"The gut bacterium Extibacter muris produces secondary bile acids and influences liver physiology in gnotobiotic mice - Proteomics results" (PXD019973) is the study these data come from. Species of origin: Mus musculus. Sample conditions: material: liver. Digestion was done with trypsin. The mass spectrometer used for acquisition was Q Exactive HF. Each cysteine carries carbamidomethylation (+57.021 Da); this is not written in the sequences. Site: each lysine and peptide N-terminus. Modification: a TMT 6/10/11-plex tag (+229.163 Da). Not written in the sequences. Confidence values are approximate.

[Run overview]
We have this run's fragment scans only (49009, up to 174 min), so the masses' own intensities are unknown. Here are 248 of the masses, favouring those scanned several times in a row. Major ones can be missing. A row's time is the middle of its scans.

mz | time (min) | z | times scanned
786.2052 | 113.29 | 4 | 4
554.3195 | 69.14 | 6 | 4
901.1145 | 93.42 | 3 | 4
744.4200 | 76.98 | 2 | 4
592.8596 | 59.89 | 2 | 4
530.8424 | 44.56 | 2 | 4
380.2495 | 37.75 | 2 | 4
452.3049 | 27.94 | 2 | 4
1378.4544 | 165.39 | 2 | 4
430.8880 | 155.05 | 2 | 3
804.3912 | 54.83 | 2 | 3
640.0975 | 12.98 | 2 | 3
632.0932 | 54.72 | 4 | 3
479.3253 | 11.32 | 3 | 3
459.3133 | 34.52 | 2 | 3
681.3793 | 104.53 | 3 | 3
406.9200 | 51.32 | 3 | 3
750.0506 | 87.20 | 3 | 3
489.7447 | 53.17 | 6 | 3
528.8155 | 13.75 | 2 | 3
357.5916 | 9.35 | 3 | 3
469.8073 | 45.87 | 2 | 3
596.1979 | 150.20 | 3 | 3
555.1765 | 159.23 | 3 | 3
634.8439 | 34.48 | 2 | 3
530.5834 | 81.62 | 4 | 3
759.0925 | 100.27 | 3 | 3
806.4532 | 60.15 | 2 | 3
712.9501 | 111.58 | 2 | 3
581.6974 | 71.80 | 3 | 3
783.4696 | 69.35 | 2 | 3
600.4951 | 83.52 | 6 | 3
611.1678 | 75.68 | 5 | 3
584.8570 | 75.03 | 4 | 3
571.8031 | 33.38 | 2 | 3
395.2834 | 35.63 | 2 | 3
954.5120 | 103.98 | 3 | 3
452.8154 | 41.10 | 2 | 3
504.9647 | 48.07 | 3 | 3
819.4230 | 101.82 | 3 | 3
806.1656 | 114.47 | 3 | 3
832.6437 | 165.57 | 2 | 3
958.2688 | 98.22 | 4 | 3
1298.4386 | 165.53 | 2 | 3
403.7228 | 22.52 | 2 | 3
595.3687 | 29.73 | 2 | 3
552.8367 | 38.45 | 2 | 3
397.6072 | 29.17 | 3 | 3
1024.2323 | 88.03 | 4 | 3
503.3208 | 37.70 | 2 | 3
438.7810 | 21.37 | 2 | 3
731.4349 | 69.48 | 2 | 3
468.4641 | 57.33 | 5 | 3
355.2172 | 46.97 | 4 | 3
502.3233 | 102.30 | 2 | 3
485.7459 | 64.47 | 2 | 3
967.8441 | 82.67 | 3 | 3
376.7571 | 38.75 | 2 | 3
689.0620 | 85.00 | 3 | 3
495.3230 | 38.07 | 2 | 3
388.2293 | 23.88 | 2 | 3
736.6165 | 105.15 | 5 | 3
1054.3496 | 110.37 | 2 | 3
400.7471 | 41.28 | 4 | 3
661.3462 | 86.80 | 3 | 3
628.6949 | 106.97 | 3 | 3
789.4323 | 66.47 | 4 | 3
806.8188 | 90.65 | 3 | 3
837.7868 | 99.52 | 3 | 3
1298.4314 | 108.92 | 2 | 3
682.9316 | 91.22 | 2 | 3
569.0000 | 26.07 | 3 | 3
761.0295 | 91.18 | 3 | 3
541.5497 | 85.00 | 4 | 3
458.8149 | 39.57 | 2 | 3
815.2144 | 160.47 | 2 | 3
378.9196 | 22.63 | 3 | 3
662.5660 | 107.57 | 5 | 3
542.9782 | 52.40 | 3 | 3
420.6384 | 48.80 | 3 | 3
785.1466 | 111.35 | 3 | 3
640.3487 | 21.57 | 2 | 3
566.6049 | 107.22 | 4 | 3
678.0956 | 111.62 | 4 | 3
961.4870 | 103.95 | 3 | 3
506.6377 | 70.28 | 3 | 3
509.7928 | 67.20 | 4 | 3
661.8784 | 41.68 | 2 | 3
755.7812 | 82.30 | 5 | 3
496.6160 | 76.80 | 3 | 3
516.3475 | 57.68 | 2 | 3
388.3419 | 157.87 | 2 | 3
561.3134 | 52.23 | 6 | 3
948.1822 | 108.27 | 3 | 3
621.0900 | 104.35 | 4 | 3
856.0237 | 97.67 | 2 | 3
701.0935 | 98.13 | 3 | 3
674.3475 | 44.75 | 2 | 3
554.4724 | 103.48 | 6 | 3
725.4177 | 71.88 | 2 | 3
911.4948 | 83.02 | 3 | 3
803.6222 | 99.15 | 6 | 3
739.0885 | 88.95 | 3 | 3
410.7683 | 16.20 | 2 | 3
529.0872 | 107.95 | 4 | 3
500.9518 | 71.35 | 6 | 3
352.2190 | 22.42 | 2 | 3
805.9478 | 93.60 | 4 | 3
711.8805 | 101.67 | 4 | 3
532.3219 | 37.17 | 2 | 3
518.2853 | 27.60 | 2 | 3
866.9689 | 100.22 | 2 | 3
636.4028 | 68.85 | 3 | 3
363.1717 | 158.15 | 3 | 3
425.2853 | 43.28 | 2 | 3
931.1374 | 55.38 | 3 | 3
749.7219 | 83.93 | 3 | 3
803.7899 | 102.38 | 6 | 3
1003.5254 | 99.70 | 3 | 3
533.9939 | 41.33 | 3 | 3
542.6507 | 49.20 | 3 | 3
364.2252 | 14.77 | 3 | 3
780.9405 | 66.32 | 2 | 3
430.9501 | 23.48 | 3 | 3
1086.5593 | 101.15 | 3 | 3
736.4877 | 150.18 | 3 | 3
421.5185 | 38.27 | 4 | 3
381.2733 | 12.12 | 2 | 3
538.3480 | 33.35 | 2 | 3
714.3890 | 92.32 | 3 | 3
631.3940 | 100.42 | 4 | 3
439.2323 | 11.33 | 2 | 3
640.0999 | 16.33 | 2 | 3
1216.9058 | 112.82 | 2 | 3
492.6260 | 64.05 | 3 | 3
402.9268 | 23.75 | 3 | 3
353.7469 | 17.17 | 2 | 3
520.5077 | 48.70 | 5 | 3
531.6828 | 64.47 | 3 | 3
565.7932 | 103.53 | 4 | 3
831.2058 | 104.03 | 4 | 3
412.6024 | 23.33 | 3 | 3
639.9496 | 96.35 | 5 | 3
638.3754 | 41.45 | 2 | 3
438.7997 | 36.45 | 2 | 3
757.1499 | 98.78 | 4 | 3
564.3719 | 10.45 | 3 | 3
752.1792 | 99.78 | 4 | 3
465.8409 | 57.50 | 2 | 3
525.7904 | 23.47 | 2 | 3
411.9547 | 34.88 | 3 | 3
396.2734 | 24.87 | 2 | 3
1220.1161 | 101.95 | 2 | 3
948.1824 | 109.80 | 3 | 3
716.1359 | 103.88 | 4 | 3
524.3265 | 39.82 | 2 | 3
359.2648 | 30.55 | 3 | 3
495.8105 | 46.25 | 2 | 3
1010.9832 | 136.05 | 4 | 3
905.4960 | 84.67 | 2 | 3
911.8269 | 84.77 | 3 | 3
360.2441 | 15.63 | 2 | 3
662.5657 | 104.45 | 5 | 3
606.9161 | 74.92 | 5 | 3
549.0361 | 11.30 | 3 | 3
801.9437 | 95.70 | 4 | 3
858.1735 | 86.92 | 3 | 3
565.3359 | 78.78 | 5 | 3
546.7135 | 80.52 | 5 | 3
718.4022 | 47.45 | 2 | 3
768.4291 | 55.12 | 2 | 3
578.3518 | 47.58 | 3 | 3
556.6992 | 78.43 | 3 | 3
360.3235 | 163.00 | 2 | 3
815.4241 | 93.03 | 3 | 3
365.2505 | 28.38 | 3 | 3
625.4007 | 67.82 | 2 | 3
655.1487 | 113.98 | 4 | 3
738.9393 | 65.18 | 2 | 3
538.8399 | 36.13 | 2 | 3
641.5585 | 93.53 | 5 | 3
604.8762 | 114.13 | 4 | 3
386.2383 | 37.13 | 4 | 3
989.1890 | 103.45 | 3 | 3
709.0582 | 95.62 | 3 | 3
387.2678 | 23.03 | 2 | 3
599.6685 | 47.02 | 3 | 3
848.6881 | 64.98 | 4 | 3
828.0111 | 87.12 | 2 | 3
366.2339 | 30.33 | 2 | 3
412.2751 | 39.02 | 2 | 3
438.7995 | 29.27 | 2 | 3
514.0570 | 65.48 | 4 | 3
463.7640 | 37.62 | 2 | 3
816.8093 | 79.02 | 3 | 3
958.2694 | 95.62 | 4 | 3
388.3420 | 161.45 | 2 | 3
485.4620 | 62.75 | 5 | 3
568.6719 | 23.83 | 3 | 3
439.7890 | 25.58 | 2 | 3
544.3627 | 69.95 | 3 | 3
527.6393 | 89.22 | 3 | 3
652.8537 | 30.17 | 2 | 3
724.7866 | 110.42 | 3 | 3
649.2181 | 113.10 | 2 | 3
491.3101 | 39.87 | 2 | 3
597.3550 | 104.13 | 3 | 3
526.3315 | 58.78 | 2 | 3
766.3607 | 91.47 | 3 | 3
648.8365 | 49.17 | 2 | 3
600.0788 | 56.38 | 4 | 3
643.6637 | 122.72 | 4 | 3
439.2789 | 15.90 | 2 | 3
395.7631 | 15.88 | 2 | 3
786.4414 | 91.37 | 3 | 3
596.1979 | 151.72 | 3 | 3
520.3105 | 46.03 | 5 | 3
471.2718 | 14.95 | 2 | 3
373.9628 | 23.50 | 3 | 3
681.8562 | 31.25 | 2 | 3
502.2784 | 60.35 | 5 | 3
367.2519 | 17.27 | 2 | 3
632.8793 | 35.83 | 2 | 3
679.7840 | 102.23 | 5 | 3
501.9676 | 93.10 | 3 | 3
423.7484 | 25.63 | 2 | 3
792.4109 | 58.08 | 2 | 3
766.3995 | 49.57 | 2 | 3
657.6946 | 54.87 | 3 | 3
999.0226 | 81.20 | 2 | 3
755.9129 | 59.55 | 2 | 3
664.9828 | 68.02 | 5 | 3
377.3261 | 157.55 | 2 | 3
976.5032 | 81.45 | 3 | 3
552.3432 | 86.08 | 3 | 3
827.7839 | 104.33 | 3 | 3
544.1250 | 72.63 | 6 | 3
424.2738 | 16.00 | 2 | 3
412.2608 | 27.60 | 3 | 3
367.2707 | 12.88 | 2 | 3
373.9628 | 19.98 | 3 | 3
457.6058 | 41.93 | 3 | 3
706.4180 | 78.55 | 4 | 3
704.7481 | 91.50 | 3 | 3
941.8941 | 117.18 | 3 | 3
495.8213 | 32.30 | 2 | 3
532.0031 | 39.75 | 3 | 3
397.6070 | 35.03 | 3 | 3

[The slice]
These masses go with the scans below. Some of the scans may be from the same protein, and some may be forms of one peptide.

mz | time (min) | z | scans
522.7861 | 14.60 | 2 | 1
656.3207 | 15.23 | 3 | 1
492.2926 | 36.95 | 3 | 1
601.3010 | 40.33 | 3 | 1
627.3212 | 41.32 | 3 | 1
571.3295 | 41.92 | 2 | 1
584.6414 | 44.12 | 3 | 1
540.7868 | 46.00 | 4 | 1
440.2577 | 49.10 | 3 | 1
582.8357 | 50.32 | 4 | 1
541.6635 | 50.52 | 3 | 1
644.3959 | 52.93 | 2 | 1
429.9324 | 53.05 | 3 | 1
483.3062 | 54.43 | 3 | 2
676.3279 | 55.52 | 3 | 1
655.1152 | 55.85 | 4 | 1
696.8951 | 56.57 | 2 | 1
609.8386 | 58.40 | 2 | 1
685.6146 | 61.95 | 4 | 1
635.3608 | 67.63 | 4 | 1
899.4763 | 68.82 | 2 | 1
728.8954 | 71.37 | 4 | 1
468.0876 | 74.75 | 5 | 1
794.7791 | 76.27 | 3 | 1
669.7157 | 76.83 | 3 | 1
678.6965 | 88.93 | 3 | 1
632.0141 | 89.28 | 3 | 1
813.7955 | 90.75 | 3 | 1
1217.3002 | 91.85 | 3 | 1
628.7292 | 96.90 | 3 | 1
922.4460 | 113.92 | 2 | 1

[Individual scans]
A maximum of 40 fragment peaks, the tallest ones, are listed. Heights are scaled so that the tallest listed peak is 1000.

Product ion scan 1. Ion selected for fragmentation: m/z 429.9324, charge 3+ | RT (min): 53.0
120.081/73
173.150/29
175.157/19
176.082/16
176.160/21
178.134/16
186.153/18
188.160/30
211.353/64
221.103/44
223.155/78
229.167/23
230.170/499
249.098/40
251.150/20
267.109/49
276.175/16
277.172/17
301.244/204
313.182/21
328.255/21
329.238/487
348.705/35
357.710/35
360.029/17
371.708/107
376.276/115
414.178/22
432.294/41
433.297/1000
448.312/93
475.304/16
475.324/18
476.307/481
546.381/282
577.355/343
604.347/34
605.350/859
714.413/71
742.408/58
Annotation:
ion	m/z
y1	376.276
y2	433.297
y3	546.381
b1	329.238
b2	476.307
b3	605.350
b4	742.408
b4^2	371.708
a1	301.244
a2	448.312
a3	577.355
a4	714.413
int. HI-28	223.155
int. EH-18	249.098
int. HI	251.150
int. EH	267.109
int. FEH	414.178
Imm-F	120.081
whole tag	230.170
Proposed peptide: VFEHIGK
Estimated probability: 99%

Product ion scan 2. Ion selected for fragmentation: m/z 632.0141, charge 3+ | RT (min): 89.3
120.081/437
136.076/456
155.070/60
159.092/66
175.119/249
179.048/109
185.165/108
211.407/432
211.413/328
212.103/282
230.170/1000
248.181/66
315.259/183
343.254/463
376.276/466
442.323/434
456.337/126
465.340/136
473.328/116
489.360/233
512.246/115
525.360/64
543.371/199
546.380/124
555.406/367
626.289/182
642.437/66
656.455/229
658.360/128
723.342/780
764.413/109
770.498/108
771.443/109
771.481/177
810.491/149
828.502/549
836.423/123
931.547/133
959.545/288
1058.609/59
Annotation:
ion	m/z
y1	175.119
y4	512.246
y5	626.289
y6	723.342
y7	836.423
b1	343.254
b2	442.323
b3	555.406
b4	656.455
b5	771.481
b6	828.502
b7	959.545
b8	1058.609
b6-18	810.491
a1	315.259
a7	931.547
int. PN	212.103
Imm-Y	136.076
whole tag	230.170
Proposed peptide: LVITN(deam)GMVIPNYSSR
Estimated probability: 98%

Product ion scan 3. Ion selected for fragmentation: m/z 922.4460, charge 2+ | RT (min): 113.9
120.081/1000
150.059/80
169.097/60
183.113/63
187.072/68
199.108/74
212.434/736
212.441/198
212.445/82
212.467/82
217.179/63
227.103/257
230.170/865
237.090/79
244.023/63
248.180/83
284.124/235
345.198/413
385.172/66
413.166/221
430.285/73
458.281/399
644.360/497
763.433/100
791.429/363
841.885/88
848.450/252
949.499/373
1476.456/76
Annotation:
ion	m/z
y1	150.059
y2	237.090
b1	345.198
b2	458.281
b3	644.360
b4	791.429
b5	848.450
b6	949.499
a2	430.285
a4	763.433
int. EG	187.072
int. TP	199.108
int. PE	227.103
int. PEG	284.124
int. GTPE	385.172
int. PEGE	413.166
Imm-F	120.081
whole tag	230.170
Proposed peptide: DIWFGTPEGEFVSM
Estimated probability: 99%

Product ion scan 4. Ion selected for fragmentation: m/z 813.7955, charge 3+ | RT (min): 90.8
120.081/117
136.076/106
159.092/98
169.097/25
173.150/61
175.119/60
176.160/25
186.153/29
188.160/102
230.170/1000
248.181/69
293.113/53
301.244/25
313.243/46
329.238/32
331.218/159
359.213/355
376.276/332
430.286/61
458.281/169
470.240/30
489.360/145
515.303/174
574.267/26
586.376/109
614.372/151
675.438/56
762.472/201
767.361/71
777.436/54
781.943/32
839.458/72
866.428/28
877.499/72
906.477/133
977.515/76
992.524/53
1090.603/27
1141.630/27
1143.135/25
Annotation:
ion	m/z
y1	376.276
y2	489.360
y3	675.438
y4	762.472
y5	877.499
y6	992.524
b1	359.213
b2	458.281
b3	515.303
b4	614.372
b5	777.436
b6	906.477
b7	977.515
b8	1090.603
b10^2	781.943
b11^2	839.458
a1	331.218
a2	430.286
a4	586.376
int. YE	293.113
Imm-Y	136.076
Imm-W	159.092
whole tag	230.170
Proposed peptide: EVGVYEALKDDSWLK
Estimated probability: 99%

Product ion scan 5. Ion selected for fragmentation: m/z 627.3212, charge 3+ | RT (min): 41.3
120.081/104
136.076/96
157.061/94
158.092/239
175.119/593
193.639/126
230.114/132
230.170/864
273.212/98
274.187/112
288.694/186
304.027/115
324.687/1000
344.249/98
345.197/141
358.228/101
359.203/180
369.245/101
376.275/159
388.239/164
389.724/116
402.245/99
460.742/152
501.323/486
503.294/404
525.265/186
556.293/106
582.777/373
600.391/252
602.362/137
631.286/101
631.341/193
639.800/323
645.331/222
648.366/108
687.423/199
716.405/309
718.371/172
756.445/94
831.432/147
Annotation:
ion	m/z
y1	175.119
y2	274.187
y3	402.245
y4	503.294
y5	602.362
y6	716.405
y7	831.432
b1^2	193.639
b3	648.366
b3^2	324.687
b6^2	460.742
b7^2	525.265
b8^2	582.777
b9^2	639.800
y1-17	158.092
b3-17	631.341
b4-17	718.371
b9-17^2	631.286
int. TQ	230.114
Imm-F	120.081
whole tag	230.170
Proposed peptide: RFN(deam)SANEDNVTQVR
Estimated probability: 95%

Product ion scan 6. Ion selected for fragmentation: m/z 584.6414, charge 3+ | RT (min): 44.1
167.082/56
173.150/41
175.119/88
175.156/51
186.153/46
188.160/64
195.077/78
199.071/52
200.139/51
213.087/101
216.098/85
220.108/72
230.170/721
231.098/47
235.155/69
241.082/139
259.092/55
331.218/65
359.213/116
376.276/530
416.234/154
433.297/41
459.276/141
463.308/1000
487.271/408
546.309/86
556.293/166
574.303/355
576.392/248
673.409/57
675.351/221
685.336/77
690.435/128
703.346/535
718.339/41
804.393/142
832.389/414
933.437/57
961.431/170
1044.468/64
Annotation:
ion	m/z
y1	376.276
y2	463.308
y3	576.392
y4	690.435
b1	359.213
b2	416.234
b3	487.271
b4	574.303
b5	703.346
b6	832.389
b7	961.431
y4-17	673.409
b4-18	556.293
b5-18	685.336
b8-18	1044.468
a1	331.218
a3	459.276
a4	546.309
a5	675.351
a6	804.393
a7	933.437
int. ET-18	213.087
int. TN	216.098
int. ET	231.098
int. EE-18	241.082
int. EE	259.092
whole tag	230.170
Proposed peptide: EGASEEETNLSK
Estimated probability: 99%

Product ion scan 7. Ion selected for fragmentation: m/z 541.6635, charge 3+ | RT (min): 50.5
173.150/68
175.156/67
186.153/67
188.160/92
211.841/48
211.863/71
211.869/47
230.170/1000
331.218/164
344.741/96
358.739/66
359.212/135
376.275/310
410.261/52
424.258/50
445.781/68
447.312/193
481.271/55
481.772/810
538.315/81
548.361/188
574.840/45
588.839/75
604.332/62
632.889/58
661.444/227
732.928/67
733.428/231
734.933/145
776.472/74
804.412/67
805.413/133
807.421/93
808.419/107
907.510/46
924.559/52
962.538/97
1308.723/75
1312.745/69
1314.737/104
Annotation:
ion	m/z
y1	376.275
y2	447.312
y3	548.361
y4	661.444
y5	776.472
y6	907.510
y7^2	632.889
b1	359.212
b2^2	358.739
b3^2	424.258
b4	962.538
b4^2	481.772
b5^2	538.315
b6^2	588.839
a1	331.218
int. KMD	604.332
whole tag	230.170
Proposed peptide: EKMDLTAK
Estimated probability: 99%

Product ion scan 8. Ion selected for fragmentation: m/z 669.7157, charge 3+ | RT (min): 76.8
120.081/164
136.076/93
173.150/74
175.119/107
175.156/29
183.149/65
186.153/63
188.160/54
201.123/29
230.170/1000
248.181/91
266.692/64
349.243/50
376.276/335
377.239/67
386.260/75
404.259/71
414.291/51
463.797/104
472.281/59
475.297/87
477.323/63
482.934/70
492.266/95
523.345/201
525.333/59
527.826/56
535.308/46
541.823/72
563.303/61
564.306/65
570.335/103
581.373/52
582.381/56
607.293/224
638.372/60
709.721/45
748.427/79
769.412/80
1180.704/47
Annotation:
ion	m/z
y1	376.276
y2	523.345
y3	638.372
y4	769.412
b3^2	404.259
b5^2	541.823
b6^2	570.335
Imm-F	120.081
Imm-Y	136.076
whole tag	230.170
Proposed peptide: KYGFQGVMDFK
Estimated probability: 99%

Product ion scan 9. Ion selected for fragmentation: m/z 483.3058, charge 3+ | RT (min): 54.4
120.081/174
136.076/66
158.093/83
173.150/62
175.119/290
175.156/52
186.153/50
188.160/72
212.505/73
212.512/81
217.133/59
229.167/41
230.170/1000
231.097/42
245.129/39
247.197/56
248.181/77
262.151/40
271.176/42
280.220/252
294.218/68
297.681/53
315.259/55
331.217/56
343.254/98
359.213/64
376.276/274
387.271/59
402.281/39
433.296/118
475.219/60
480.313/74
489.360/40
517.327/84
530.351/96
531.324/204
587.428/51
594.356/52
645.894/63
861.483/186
Annotation:
ion	m/z
y1	175.119
y3	387.271
y7	861.483
b1	587.428
b1^2	294.218
b5^2	531.324
y1-17	158.093
y2-17	271.176
int. PFTE	475.219
Imm-F	120.081
whole tag	230.170
Proposed peptide: KPFTEVIR
Estimated probability: 90%

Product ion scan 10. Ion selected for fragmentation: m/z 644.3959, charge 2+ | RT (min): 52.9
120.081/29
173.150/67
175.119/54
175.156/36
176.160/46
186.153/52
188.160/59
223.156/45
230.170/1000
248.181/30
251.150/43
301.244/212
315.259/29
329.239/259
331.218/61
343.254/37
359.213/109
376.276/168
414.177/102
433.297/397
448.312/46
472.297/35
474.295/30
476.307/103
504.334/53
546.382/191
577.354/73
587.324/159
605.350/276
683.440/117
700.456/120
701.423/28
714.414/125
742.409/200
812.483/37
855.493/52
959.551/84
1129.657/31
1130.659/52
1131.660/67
Same neutral mass as scan 1, in a different charge state and at about the same time. Recurring here: scan 1's b1, b2, b3, b4, y1, y2 and y3.
Annotation:
ion	m/z
y1	376.276
y2	433.297
y3	546.382
y4	683.440
y5	812.483
y6	959.551
b1	329.239
b2	476.307
b3	605.350
b4	742.409
b5	855.493
a1	301.244
a2	448.312
a3	577.354
a4	714.414
int. HI-28	223.156
int. HI	251.150
int. FEH	414.177
Imm-F	120.081
whole tag	230.170
Proposed peptide: VFEHIGK
Estimated probability: 99%

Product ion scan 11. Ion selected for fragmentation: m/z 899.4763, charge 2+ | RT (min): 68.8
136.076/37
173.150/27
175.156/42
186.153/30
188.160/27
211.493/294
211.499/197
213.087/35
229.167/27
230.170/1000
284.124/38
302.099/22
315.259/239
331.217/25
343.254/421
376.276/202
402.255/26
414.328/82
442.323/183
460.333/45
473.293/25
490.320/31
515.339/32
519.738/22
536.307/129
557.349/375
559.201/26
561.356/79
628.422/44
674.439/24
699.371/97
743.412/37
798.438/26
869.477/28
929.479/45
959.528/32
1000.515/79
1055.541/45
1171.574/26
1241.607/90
Annotation:
ion	m/z
y1	376.276
y2	536.307
y3	699.371
y4	798.438
y5	869.477
y7	1055.541
y9	1241.607
b1	343.254
b2	442.323
b3	557.349
b5	743.412
b7	929.479
b8	1000.515
a1	315.259
a2	414.328
int. N(deam)AD	302.099
Imm-Y	136.076
whole tag	230.170
Proposed peptide: LVN(deam)ADGEAVYCK
Estimated probability: 99%

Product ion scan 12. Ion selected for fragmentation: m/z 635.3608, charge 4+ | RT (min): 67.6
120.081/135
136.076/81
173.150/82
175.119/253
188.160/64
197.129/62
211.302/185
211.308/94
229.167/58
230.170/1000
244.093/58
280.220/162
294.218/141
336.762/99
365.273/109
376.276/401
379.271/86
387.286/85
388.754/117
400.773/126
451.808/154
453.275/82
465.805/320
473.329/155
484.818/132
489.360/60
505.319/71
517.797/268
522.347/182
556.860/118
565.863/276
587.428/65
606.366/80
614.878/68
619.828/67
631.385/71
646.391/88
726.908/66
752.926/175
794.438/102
Annotation:
ion	m/z
y1	175.119
y4^2	388.754
y5^2	453.275
y6^2	517.797
b1	587.428
b1^2	294.218
b4^2	465.805
b5^2	522.347
b6^2	565.863
b7^2	631.385
b9^2	752.926
y3-17	646.391
b6-18^2	556.860
whole tag	230.170
Proposed peptide: KLTELSMQDEELMKR
Estimated probability: 99%

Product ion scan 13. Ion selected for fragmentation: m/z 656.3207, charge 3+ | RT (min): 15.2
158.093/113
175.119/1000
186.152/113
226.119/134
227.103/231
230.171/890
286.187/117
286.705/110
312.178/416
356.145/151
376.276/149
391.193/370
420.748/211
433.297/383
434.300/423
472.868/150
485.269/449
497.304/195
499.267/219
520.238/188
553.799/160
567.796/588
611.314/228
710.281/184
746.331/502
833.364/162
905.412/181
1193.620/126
Annotation:
ion	m/z
y1	175.119
y3	391.193
y4	520.238
y6	746.331
y7	833.364
b6^2	499.267
b7^2	567.796
b8^2	611.314
y1-17	158.093
b2-17	497.304
int. PQ	226.119
int. PE	227.103
int. PEE	356.145
whole tag	230.171
Proposed peptide: QRPQEEHSPEESER
Estimated probability: 90%

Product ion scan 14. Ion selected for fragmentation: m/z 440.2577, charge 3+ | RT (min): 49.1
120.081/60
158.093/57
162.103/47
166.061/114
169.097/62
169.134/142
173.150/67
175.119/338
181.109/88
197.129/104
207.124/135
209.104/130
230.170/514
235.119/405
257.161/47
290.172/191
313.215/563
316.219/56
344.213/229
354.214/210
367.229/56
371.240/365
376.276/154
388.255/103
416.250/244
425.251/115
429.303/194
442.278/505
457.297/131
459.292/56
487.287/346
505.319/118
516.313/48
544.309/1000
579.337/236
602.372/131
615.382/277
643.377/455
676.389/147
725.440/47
Annotation:
ion	m/z
y1	175.119
y3	371.240
y4	442.278
y5	579.337
y5^2	290.172
y6	676.389
b1	416.250
b2	487.287
b3	544.309
b4	643.377
y1-17	158.093
y2-17	257.161
y3-17	354.214
y4-17	425.251
a1	388.255
a2	459.292
a3	516.313
a4	615.382
int. AP	169.097
int. VP-28	169.134
int. HA-28	181.109
int. VP	197.129
int. PH-28	207.124
int. HA	209.104
int. PH	235.119
whole tag	230.170
Proposed peptide: WAGVPHAPVR
Estimated probability: 99%

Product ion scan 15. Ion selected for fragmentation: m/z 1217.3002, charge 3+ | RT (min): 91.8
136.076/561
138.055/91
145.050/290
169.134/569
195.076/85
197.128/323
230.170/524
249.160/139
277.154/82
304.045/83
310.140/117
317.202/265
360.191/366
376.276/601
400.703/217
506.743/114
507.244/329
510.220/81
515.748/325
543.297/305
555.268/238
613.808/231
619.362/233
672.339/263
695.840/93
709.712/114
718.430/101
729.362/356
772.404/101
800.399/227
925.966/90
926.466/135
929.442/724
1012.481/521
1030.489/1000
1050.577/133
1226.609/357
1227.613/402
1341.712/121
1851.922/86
Annotation:
ion	m/z
y1	376.276
y3	619.362
y4	718.430
y7	1050.577
y10	1341.712
y15^2	925.966
b1	317.202
b3	543.297
b4	672.339
b5	729.362
b6	800.399
b7	929.442
b8	1030.489
b10	1226.609
b8-18	1012.481
a6	772.404
int. PV-28	169.134
int. PV	197.128
int. YL-28	249.160
int. YL	277.154
int. PPD	310.140
int. PVY	360.191
int. PPDAE	510.220
Imm-Y	136.076
whole tag	230.170
y15^2 M+1	926.466
b10 M+1	1227.613
Proposed peptide: SPEEGAETPVYLALLPPDAEGPHGQFVQDK
Estimated probability: 90%

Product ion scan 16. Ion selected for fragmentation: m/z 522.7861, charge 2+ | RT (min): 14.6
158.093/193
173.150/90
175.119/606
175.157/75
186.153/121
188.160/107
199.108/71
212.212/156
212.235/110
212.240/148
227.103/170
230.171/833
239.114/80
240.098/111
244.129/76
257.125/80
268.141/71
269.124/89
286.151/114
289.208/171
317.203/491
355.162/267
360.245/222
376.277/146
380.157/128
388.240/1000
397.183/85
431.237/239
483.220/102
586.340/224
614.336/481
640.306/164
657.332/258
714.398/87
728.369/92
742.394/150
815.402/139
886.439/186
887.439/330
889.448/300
Annotation:
ion	m/z
y1	175.119
y3	431.237
y5	657.332
y6	728.369
b1	317.203
b2	388.240
b4	614.336
b5	742.394
y1-17	158.093
y2-17	286.151
y5-17	640.306
a1	289.208
a2	360.245
a4	586.340
a5	714.398
int. PE-28	199.108
int. PE	227.103
int. QQ	257.125
int. PEQ	355.162
int. PEQQ	483.220
whole tag	230.171
Proposed peptide: SAPEQQR
Estimated probability: 95%

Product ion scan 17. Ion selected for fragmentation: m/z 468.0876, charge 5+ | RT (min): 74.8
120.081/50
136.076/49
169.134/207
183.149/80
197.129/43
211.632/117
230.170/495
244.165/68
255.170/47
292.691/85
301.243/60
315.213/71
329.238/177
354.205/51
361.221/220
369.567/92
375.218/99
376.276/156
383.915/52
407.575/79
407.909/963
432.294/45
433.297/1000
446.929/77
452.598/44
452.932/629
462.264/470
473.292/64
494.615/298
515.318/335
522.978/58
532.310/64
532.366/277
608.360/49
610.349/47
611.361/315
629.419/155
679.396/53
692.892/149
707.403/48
Annotation:
ion	m/z
y1	376.276
y2	433.297
y3	532.366
y4	629.419
y4^2	315.213
b1	329.238
b2	515.318
b4^2	375.218
b5^3	369.567
b6^2	611.361
b6^3	407.909
b7^2	692.892
b7^3	462.264
b8^3	494.615
b9^3	532.310
a1	301.243
int. PV-28	169.134
int. PV	197.129
int. KD	473.292
int. HKD	610.349
int. PHKD	707.403
Imm-Y	136.076
whole tag	230.170
Proposed peptide: VWPHKDYPLIPVGK
Estimated probability: 99%

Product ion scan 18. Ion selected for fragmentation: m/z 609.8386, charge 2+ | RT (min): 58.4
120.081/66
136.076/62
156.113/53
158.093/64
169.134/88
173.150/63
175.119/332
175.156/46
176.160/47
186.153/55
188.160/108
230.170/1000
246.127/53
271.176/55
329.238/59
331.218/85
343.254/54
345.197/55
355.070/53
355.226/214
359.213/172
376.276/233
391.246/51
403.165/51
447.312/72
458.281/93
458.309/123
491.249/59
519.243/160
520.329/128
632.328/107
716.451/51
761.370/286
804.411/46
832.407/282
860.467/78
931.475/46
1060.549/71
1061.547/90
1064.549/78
Annotation:
ion	m/z
y1	175.119
y4	458.309
y7	860.467
b1	359.213
b2	519.243
b3	632.328
b4	761.370
b5	832.407
b6	931.475
y1-17	158.093
y2-17	271.176
a1	331.218
a2	491.249
a5	804.411
int. CIE	403.165
whole tag	230.170
Proposed peptide: ECIEAVIR
Estimated probability: 99%

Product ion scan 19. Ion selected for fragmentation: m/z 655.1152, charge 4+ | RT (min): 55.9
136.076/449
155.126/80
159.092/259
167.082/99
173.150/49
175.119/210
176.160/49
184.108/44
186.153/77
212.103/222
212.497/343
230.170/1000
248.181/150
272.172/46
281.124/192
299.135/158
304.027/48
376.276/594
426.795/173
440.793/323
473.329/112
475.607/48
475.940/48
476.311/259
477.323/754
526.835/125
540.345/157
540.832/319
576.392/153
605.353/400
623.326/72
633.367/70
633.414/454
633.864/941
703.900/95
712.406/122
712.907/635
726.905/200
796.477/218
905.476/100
Annotation:
ion	m/z
y1	376.276
y2	477.323
y3	576.392
y4	633.414
y5	796.477
b4^2	440.793
b5^2	476.311
b6^2	540.832
b7^2	605.353
b8^2	633.864
b9^2	726.905
int. PN-28	184.108
int. PN	212.103
int. PNS-18	281.124
int. PNS	299.135
Imm-Y	136.076
Imm-W	159.092
whole tag	230.170
Proposed peptide: KGVHAEEGWPNSAYGVTK
Estimated probability: 99%

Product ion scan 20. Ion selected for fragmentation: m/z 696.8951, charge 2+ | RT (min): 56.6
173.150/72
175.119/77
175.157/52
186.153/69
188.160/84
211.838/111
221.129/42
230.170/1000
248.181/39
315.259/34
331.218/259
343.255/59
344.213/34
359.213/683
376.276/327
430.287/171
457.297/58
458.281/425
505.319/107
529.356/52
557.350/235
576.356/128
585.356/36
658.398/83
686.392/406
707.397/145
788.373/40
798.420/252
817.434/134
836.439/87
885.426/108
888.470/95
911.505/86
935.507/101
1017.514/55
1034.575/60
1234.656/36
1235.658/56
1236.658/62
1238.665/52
Annotation:
ion	m/z
y1	376.276
y2	505.319
y3	576.356
y4	707.397
y5	836.439
y6	935.507
y7	1034.575
b1	359.213
b2	458.281
b3	557.350
b4	686.392
b5	817.434
b6	888.470
b7	1017.514
a1	331.218
a2	430.287
a3	529.356
a4	658.398
whole tag	230.170
Proposed peptide: EVVEMAEK
Estimated probability: 99%

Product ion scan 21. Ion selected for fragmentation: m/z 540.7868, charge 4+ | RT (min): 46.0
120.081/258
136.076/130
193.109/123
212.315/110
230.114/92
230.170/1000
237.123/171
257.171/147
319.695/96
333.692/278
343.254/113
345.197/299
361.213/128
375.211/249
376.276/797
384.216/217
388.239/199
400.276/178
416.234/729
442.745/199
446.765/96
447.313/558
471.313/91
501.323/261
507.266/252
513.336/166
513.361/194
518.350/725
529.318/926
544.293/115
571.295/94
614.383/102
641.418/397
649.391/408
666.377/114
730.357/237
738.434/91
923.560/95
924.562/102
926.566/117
Annotation:
ion	m/z
y1	376.276
y2	447.313
y3	518.350
y4	649.391
b1	345.197
b2	416.234
b3	529.318
b4	666.377
b4^2	333.692
b5^2	384.216
b5-18^2	375.211
b7-18^2	507.266
b8-18^2	571.295
a2	388.239
a3	501.323
int. TQ	230.114
Imm-Y	136.076
whole tag	230.170
Proposed peptide: N(deam)AIHTYTQAGSHMAAK
Estimated probability: 99%

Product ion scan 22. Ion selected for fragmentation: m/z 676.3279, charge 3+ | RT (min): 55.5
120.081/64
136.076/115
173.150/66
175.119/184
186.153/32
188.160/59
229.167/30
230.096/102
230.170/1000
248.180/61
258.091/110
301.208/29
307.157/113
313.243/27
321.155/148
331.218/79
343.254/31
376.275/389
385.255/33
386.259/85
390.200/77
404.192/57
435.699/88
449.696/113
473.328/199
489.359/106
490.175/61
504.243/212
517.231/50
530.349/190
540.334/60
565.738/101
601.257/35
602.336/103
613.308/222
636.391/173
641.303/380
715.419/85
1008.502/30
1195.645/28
Annotation:
ion	m/z
y1	376.275
y2	473.328
y3	530.349
b1	390.200
b2	504.243
b3	641.303
b3^2	321.155
b5^2	449.696
b7-18^2	565.738
b8-18^2	601.257
a3	613.308
int. PC-28	230.096
int. PC	258.091
Imm-F	120.081
Imm-Y	136.076
whole tag	230.170
Proposed peptide: CNHPCYSAMFGPK
Estimated probability: 99%

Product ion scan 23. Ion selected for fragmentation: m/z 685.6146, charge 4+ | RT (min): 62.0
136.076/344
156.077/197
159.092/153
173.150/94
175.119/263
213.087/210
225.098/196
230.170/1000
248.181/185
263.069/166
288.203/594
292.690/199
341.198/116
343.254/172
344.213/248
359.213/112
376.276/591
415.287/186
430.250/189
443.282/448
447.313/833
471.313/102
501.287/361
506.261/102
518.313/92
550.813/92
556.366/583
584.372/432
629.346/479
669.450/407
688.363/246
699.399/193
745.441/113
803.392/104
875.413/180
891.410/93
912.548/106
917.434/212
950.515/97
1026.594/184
Annotation:
ion	m/z
y1	376.276
y2	447.313
y3	584.372
y3^2	292.690
y4	699.399
b1	344.213
b2	443.282
b3	556.366
b4	669.450
b6	912.548
b7	1026.594
a2	415.287
int. PD	213.087
int. HS	225.098
Imm-Y	136.076
Imm-W	159.092
whole tag	230.170
Proposed peptide: NVIIWGNHSSTQYPDVN(deam)HAK
Estimated probability: 90%
Close rivals: NVIIWGNHSSTQYPDVNHAK as its M+1 isotope - 5%
The extra dalton could be deamidation or an isotope peak.

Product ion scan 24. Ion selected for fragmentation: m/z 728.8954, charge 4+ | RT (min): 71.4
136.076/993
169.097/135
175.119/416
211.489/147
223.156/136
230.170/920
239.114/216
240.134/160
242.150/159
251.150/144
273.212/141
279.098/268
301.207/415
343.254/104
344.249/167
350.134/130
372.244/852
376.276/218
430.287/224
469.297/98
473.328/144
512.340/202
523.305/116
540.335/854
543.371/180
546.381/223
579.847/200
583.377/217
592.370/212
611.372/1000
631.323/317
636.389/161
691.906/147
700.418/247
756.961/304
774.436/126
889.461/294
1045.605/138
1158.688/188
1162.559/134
Annotation:
ion	m/z
y1	175.119
y5	631.323
y7	1045.605
y7^2	523.305
y8	1158.688
y8^2	579.847
y9^2	636.389
y10^2	700.418
y11^2	756.961
b1	301.207
b2	372.244
b3	469.297
b4	540.335
b5	611.372
b6	774.436
b7	889.461
b10	1162.559
y10-17^2	691.906
a1	273.212
a2	344.249
a4	512.340
a5	583.377
int. AP	169.097
int. HL-28	223.156
int. TH	239.114
int. APA	240.134
int. LQ	242.150
int. HL	251.150
int. YD	279.098
int. AYD	350.134
Imm-Y	136.076
whole tag	230.170
Proposed peptide: AAPAAYDASDTHLQILGKPVMER
Estimated probability: 99%

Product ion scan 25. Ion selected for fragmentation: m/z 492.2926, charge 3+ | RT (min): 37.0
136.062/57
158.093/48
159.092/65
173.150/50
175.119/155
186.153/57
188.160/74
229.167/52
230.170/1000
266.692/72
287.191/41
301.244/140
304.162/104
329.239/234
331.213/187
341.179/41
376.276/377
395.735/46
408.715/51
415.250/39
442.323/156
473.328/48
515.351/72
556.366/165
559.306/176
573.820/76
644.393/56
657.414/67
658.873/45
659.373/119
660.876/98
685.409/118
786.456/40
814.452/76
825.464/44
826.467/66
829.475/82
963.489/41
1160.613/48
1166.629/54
Annotation:
ion	m/z
y1	376.276
y2^2	266.692
y3^2	331.213
y4^2	395.735
y7^2	573.820
b1	329.239
b2	442.323
b3	556.366
b4	685.409
b5	814.452
y2-17	515.351
y3-17	644.393
a1	301.244
a4	657.414
a5	786.456
whole tag	230.170
Proposed peptide: VLNEEERK
Estimated probability: 99%

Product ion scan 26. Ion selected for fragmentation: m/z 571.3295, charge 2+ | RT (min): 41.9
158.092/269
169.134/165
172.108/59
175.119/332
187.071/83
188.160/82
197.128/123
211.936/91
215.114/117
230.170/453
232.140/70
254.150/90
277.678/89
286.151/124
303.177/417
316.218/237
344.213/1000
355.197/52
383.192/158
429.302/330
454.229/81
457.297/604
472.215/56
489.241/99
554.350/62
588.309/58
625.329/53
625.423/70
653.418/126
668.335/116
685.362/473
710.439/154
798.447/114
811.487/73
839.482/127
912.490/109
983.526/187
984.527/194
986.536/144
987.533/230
Annotation:
ion	m/z
y1	175.119
y2	232.140
y3	303.177
y5	489.241
y6	588.309
y7	685.362
y8	798.447
b1	344.213
b2	457.297
b3	554.350
b4	653.418
b5	710.439
b6	839.482
y1-17	158.092
y2-17	215.114
y3-17	286.151
y5-17	472.215
y7-17	668.335
a1	316.218
a2	429.302
a4	625.423
a6	811.487
int. PV-28	169.134
int. GE	187.071
int. PV	197.128
int. PVG	254.150
int. PVGE	383.192
int. PVGEA	454.229
whole tag	230.170
Proposed peptide: NLPVGEAGR
Estimated probability: 99%

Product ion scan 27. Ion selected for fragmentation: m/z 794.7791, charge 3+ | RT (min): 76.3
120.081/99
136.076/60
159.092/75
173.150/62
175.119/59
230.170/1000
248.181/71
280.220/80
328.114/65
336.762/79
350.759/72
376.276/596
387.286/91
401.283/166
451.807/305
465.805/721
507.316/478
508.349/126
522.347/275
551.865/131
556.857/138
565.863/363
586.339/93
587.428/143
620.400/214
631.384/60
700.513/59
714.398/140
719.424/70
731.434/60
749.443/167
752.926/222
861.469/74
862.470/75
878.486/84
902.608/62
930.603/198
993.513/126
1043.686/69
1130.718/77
Against scan 12, the neutral mass is about 156.10 Da lighter. The peaks in common include that scan's b1, b4^2, b5^2, b6^2, b7^2 and b9^2.
Annotation:
ion	m/z
y1	376.276
y2	507.316
y3	620.400
y4	749.443
y5	878.486
y6	993.513
b1	587.428
b2	700.513
b2^2	350.759
b3^2	401.283
b4	930.603
b4^2	465.805
b5	1043.686
b5^2	522.347
b6	1130.718
b6^2	565.863
b7^2	631.384
b9^2	752.926
y4-18	731.434
b6-18^2	556.857
a4	902.608
whole tag	230.170
Proposed peptide: KLTELSMQDEELMK
Estimated probability: 99%

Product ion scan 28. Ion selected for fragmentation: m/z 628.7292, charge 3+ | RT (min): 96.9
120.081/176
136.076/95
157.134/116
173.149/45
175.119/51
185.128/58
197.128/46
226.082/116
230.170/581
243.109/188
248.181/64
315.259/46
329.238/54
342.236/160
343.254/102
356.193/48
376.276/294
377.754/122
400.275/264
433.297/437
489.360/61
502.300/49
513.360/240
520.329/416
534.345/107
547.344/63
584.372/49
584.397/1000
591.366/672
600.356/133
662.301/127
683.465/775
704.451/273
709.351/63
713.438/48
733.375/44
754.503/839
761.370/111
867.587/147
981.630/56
Annotation:
ion	m/z
y1	376.276
y2	433.297
y3	520.329
y4	591.366
y5	704.451
b1	329.238
b2	400.275
b3	513.360
b4	584.397
b5	683.465
b6	754.503
b7	867.587
b8	981.630
int. AI-28	157.134
int. AI	185.128
int. NQ	243.109
int. INQ	356.193
whole tag	230.170
Proposed peptide: VAIAVAINQAIASGK
Estimated probability: 99%

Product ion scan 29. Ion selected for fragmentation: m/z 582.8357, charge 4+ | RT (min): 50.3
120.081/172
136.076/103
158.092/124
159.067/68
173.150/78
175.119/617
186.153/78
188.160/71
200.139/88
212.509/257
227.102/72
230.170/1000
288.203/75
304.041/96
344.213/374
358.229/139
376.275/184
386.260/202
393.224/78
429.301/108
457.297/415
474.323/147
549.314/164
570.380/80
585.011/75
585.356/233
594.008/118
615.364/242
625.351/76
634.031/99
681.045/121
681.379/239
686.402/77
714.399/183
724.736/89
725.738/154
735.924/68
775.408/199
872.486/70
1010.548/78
Annotation:
ion	m/z
y1	175.119
y2	288.203
y4	549.314
y6	775.408
y8^2	615.364
y12^2	872.486
b1	344.213
b2	457.297
b3	585.356
b4	714.399
b11^3	594.008
b13^3	681.045
y1-17	158.092
a2	429.301
a4	686.402
int. PE	227.102
Imm-F	120.081
whole tag	230.170
b13^3 M+1	681.379
Proposed peptide: NLQEQTRPKPEFNIR
Estimated probability: 99%

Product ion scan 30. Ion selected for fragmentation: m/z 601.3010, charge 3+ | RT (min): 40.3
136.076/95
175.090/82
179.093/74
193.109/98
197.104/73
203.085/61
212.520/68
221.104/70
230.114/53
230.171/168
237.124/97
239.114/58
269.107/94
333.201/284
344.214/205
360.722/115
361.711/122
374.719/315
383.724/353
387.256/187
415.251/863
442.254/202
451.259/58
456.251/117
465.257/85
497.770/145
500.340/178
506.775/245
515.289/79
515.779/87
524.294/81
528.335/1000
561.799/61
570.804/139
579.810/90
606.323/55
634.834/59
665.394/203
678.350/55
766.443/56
Annotation:
ion	m/z
b1	344.214
b2	415.251
b3	528.335
b4	665.394
b4^2	333.201
b5	766.443
b5^2	383.724
b6^2	465.257
b7^2	515.779
b8^2	579.810
b5-18^2	374.719
b6-18^2	456.251
b7-18^2	506.775
b8-18^2	570.804
b9-18^2	606.323
b10-18^2	634.834
b11-18^2	678.350
a2	387.256
a3	500.340
int. MA-28	175.090
int. MA	203.085
int. HT-18	221.104
int. TQ	230.114
int. HT	239.114
int. HM	269.107
Imm-Y	136.076
whole tag	230.171
Proposed peptide: NAIHTYTQAGSHMAA
Estimated probability: 99%

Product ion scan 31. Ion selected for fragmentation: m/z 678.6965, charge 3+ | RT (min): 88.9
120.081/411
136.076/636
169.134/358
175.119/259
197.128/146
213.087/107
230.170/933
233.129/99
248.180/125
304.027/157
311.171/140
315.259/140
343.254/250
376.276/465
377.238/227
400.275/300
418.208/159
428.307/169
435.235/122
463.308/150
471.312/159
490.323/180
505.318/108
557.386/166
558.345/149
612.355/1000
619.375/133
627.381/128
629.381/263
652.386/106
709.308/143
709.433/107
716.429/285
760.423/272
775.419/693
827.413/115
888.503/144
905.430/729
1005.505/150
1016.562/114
Annotation:
ion	m/z
y1	175.119
y3	435.235
y5	709.308
y7	905.430
b1	343.254
b2	400.275
b4	612.355
b5	775.419
b6	888.503
b7	1016.562
y3-17	418.208
a1	315.259
int. PV-28	169.134
int. PV	197.128
int. PN(deam)	213.087
int. PVN	311.171
Imm-Y	136.076
whole tag	230.170
Proposed peptide: LGPN(deam)YLQIPVNCPYR
Estimated probability: 98%

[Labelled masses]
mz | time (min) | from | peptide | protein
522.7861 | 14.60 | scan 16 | SAPEQQR | Cat
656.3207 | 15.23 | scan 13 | QRPQEEHSPEESER | Mrpl40
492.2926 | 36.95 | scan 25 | VLNEEERK | Cat
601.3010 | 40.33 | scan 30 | NAIHTYTQAGSHMAA | Cat
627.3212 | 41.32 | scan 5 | RFN(deam)SANEDNVTQVR | Cat
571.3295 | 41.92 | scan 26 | NLPVGEAGR | Cat
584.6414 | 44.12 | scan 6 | EGASEEETNLSK | Ces1c
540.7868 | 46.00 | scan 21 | N(deam)AIHTYTQAGSHMAAK | Cat
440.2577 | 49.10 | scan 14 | WAGVPHAPVR | Uroc1
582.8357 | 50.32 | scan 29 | NLQEQTRPKPEFNIR | Habp4
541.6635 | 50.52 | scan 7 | EKMDLTAK | Mdh1
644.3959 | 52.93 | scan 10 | VFEHIGK | Cat
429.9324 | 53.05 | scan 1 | VFEHIGK | Cat
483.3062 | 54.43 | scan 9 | KPFTEVIR | Gpt (or a close relative)
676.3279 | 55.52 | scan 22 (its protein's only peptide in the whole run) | CNHPCYSAMFGPK | Crip1 (rests on one peptide)
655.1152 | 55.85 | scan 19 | KGVHAEEGWPNSAYGVTK | Cbr1
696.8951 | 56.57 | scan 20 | EVVEMAEK | Phyh
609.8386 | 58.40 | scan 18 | ECIEAVIR | Gpt
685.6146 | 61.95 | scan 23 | NVIIWGNHSSTQYPDVN(deam)HAK | Mdh1
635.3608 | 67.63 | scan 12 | KLTELSMQDEELMKR | Timm10
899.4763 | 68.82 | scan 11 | LVN(deam)ADGEAVYCK | Cat
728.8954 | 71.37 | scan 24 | AAPAAYDASDTHLQILGKPVMER | Gamt
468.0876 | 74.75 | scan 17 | VWPHKDYPLIPVGK | Cat
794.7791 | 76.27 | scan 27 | KLTELSMQDEELMK | Timm10
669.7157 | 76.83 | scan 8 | KYGFQGVMDFK | Phyh
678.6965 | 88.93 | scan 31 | LGPN(deam)YLQIPVNCPYR | Cat
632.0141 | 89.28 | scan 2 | LVITN(deam)GMVIPNYSSR | Uroc1
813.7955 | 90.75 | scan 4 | EVGVYEALKDDSWLK | Mdh1
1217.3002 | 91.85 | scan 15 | SPEEGAETPVYLALLPPDAEGPHGQFVQDK | Cbr1
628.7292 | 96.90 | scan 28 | VAIAVAINQAIASGK | Uroc1
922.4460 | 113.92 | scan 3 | DIWFGTPEGEFVSM | Mdh1

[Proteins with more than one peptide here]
- Scans 1, 5, 10, 11, 16, 17, 21, 25, 26, 30 and 31: 10 peptides of Catalase (Cat, P24270). These scans cover residues 99-105, 222-233, 244-252, 302-315, 366-380, 410-416, 431-444, 450-457 and 507-522 of its 527 residues.
- Scans 2, 14 and 28: 3 peptides of Urocanate hydratase (Uroc1, Q8VC12). These scans cover residues 23-32, 174-188 and 520-534 of its 676 residues.
- Scans 3, 4, 7 and 23: 4 peptides of Malate dehydrogenase, cytoplasmic (Mdh1, P14152). These scans cover residues 180-199, 206-220, 256-269 and 311-318 of its 334 residues.
- Scans 8 and 20: 2 peptides of Phytanoyl-CoA dioxygenase, peroxisomal (Phyh, O35386). These scans cover residues 303-321 of its 338 residues.
- Scans 9 and 18: 2 peptides of Alanine aminotransferase 1 (Gpt, Q8QZR5). These scans cover residues 58-65 and 253-260 of its 496 residues. 1 of the peptides could also come from a close relative.
- Scans 12 and 27: 2 peptides of Mitochondrial import inner membrane translocase subunit Tim10 (Timm10, P62073). These scans cover residues 68-82 of its 90 residues.
- Scans 15 and 19: 2 peptides of Carbonyl reductase [NADPH] 1 (Cbr1, P48758). These scans cover residues 181-198 and 243-272 of its 277 residues.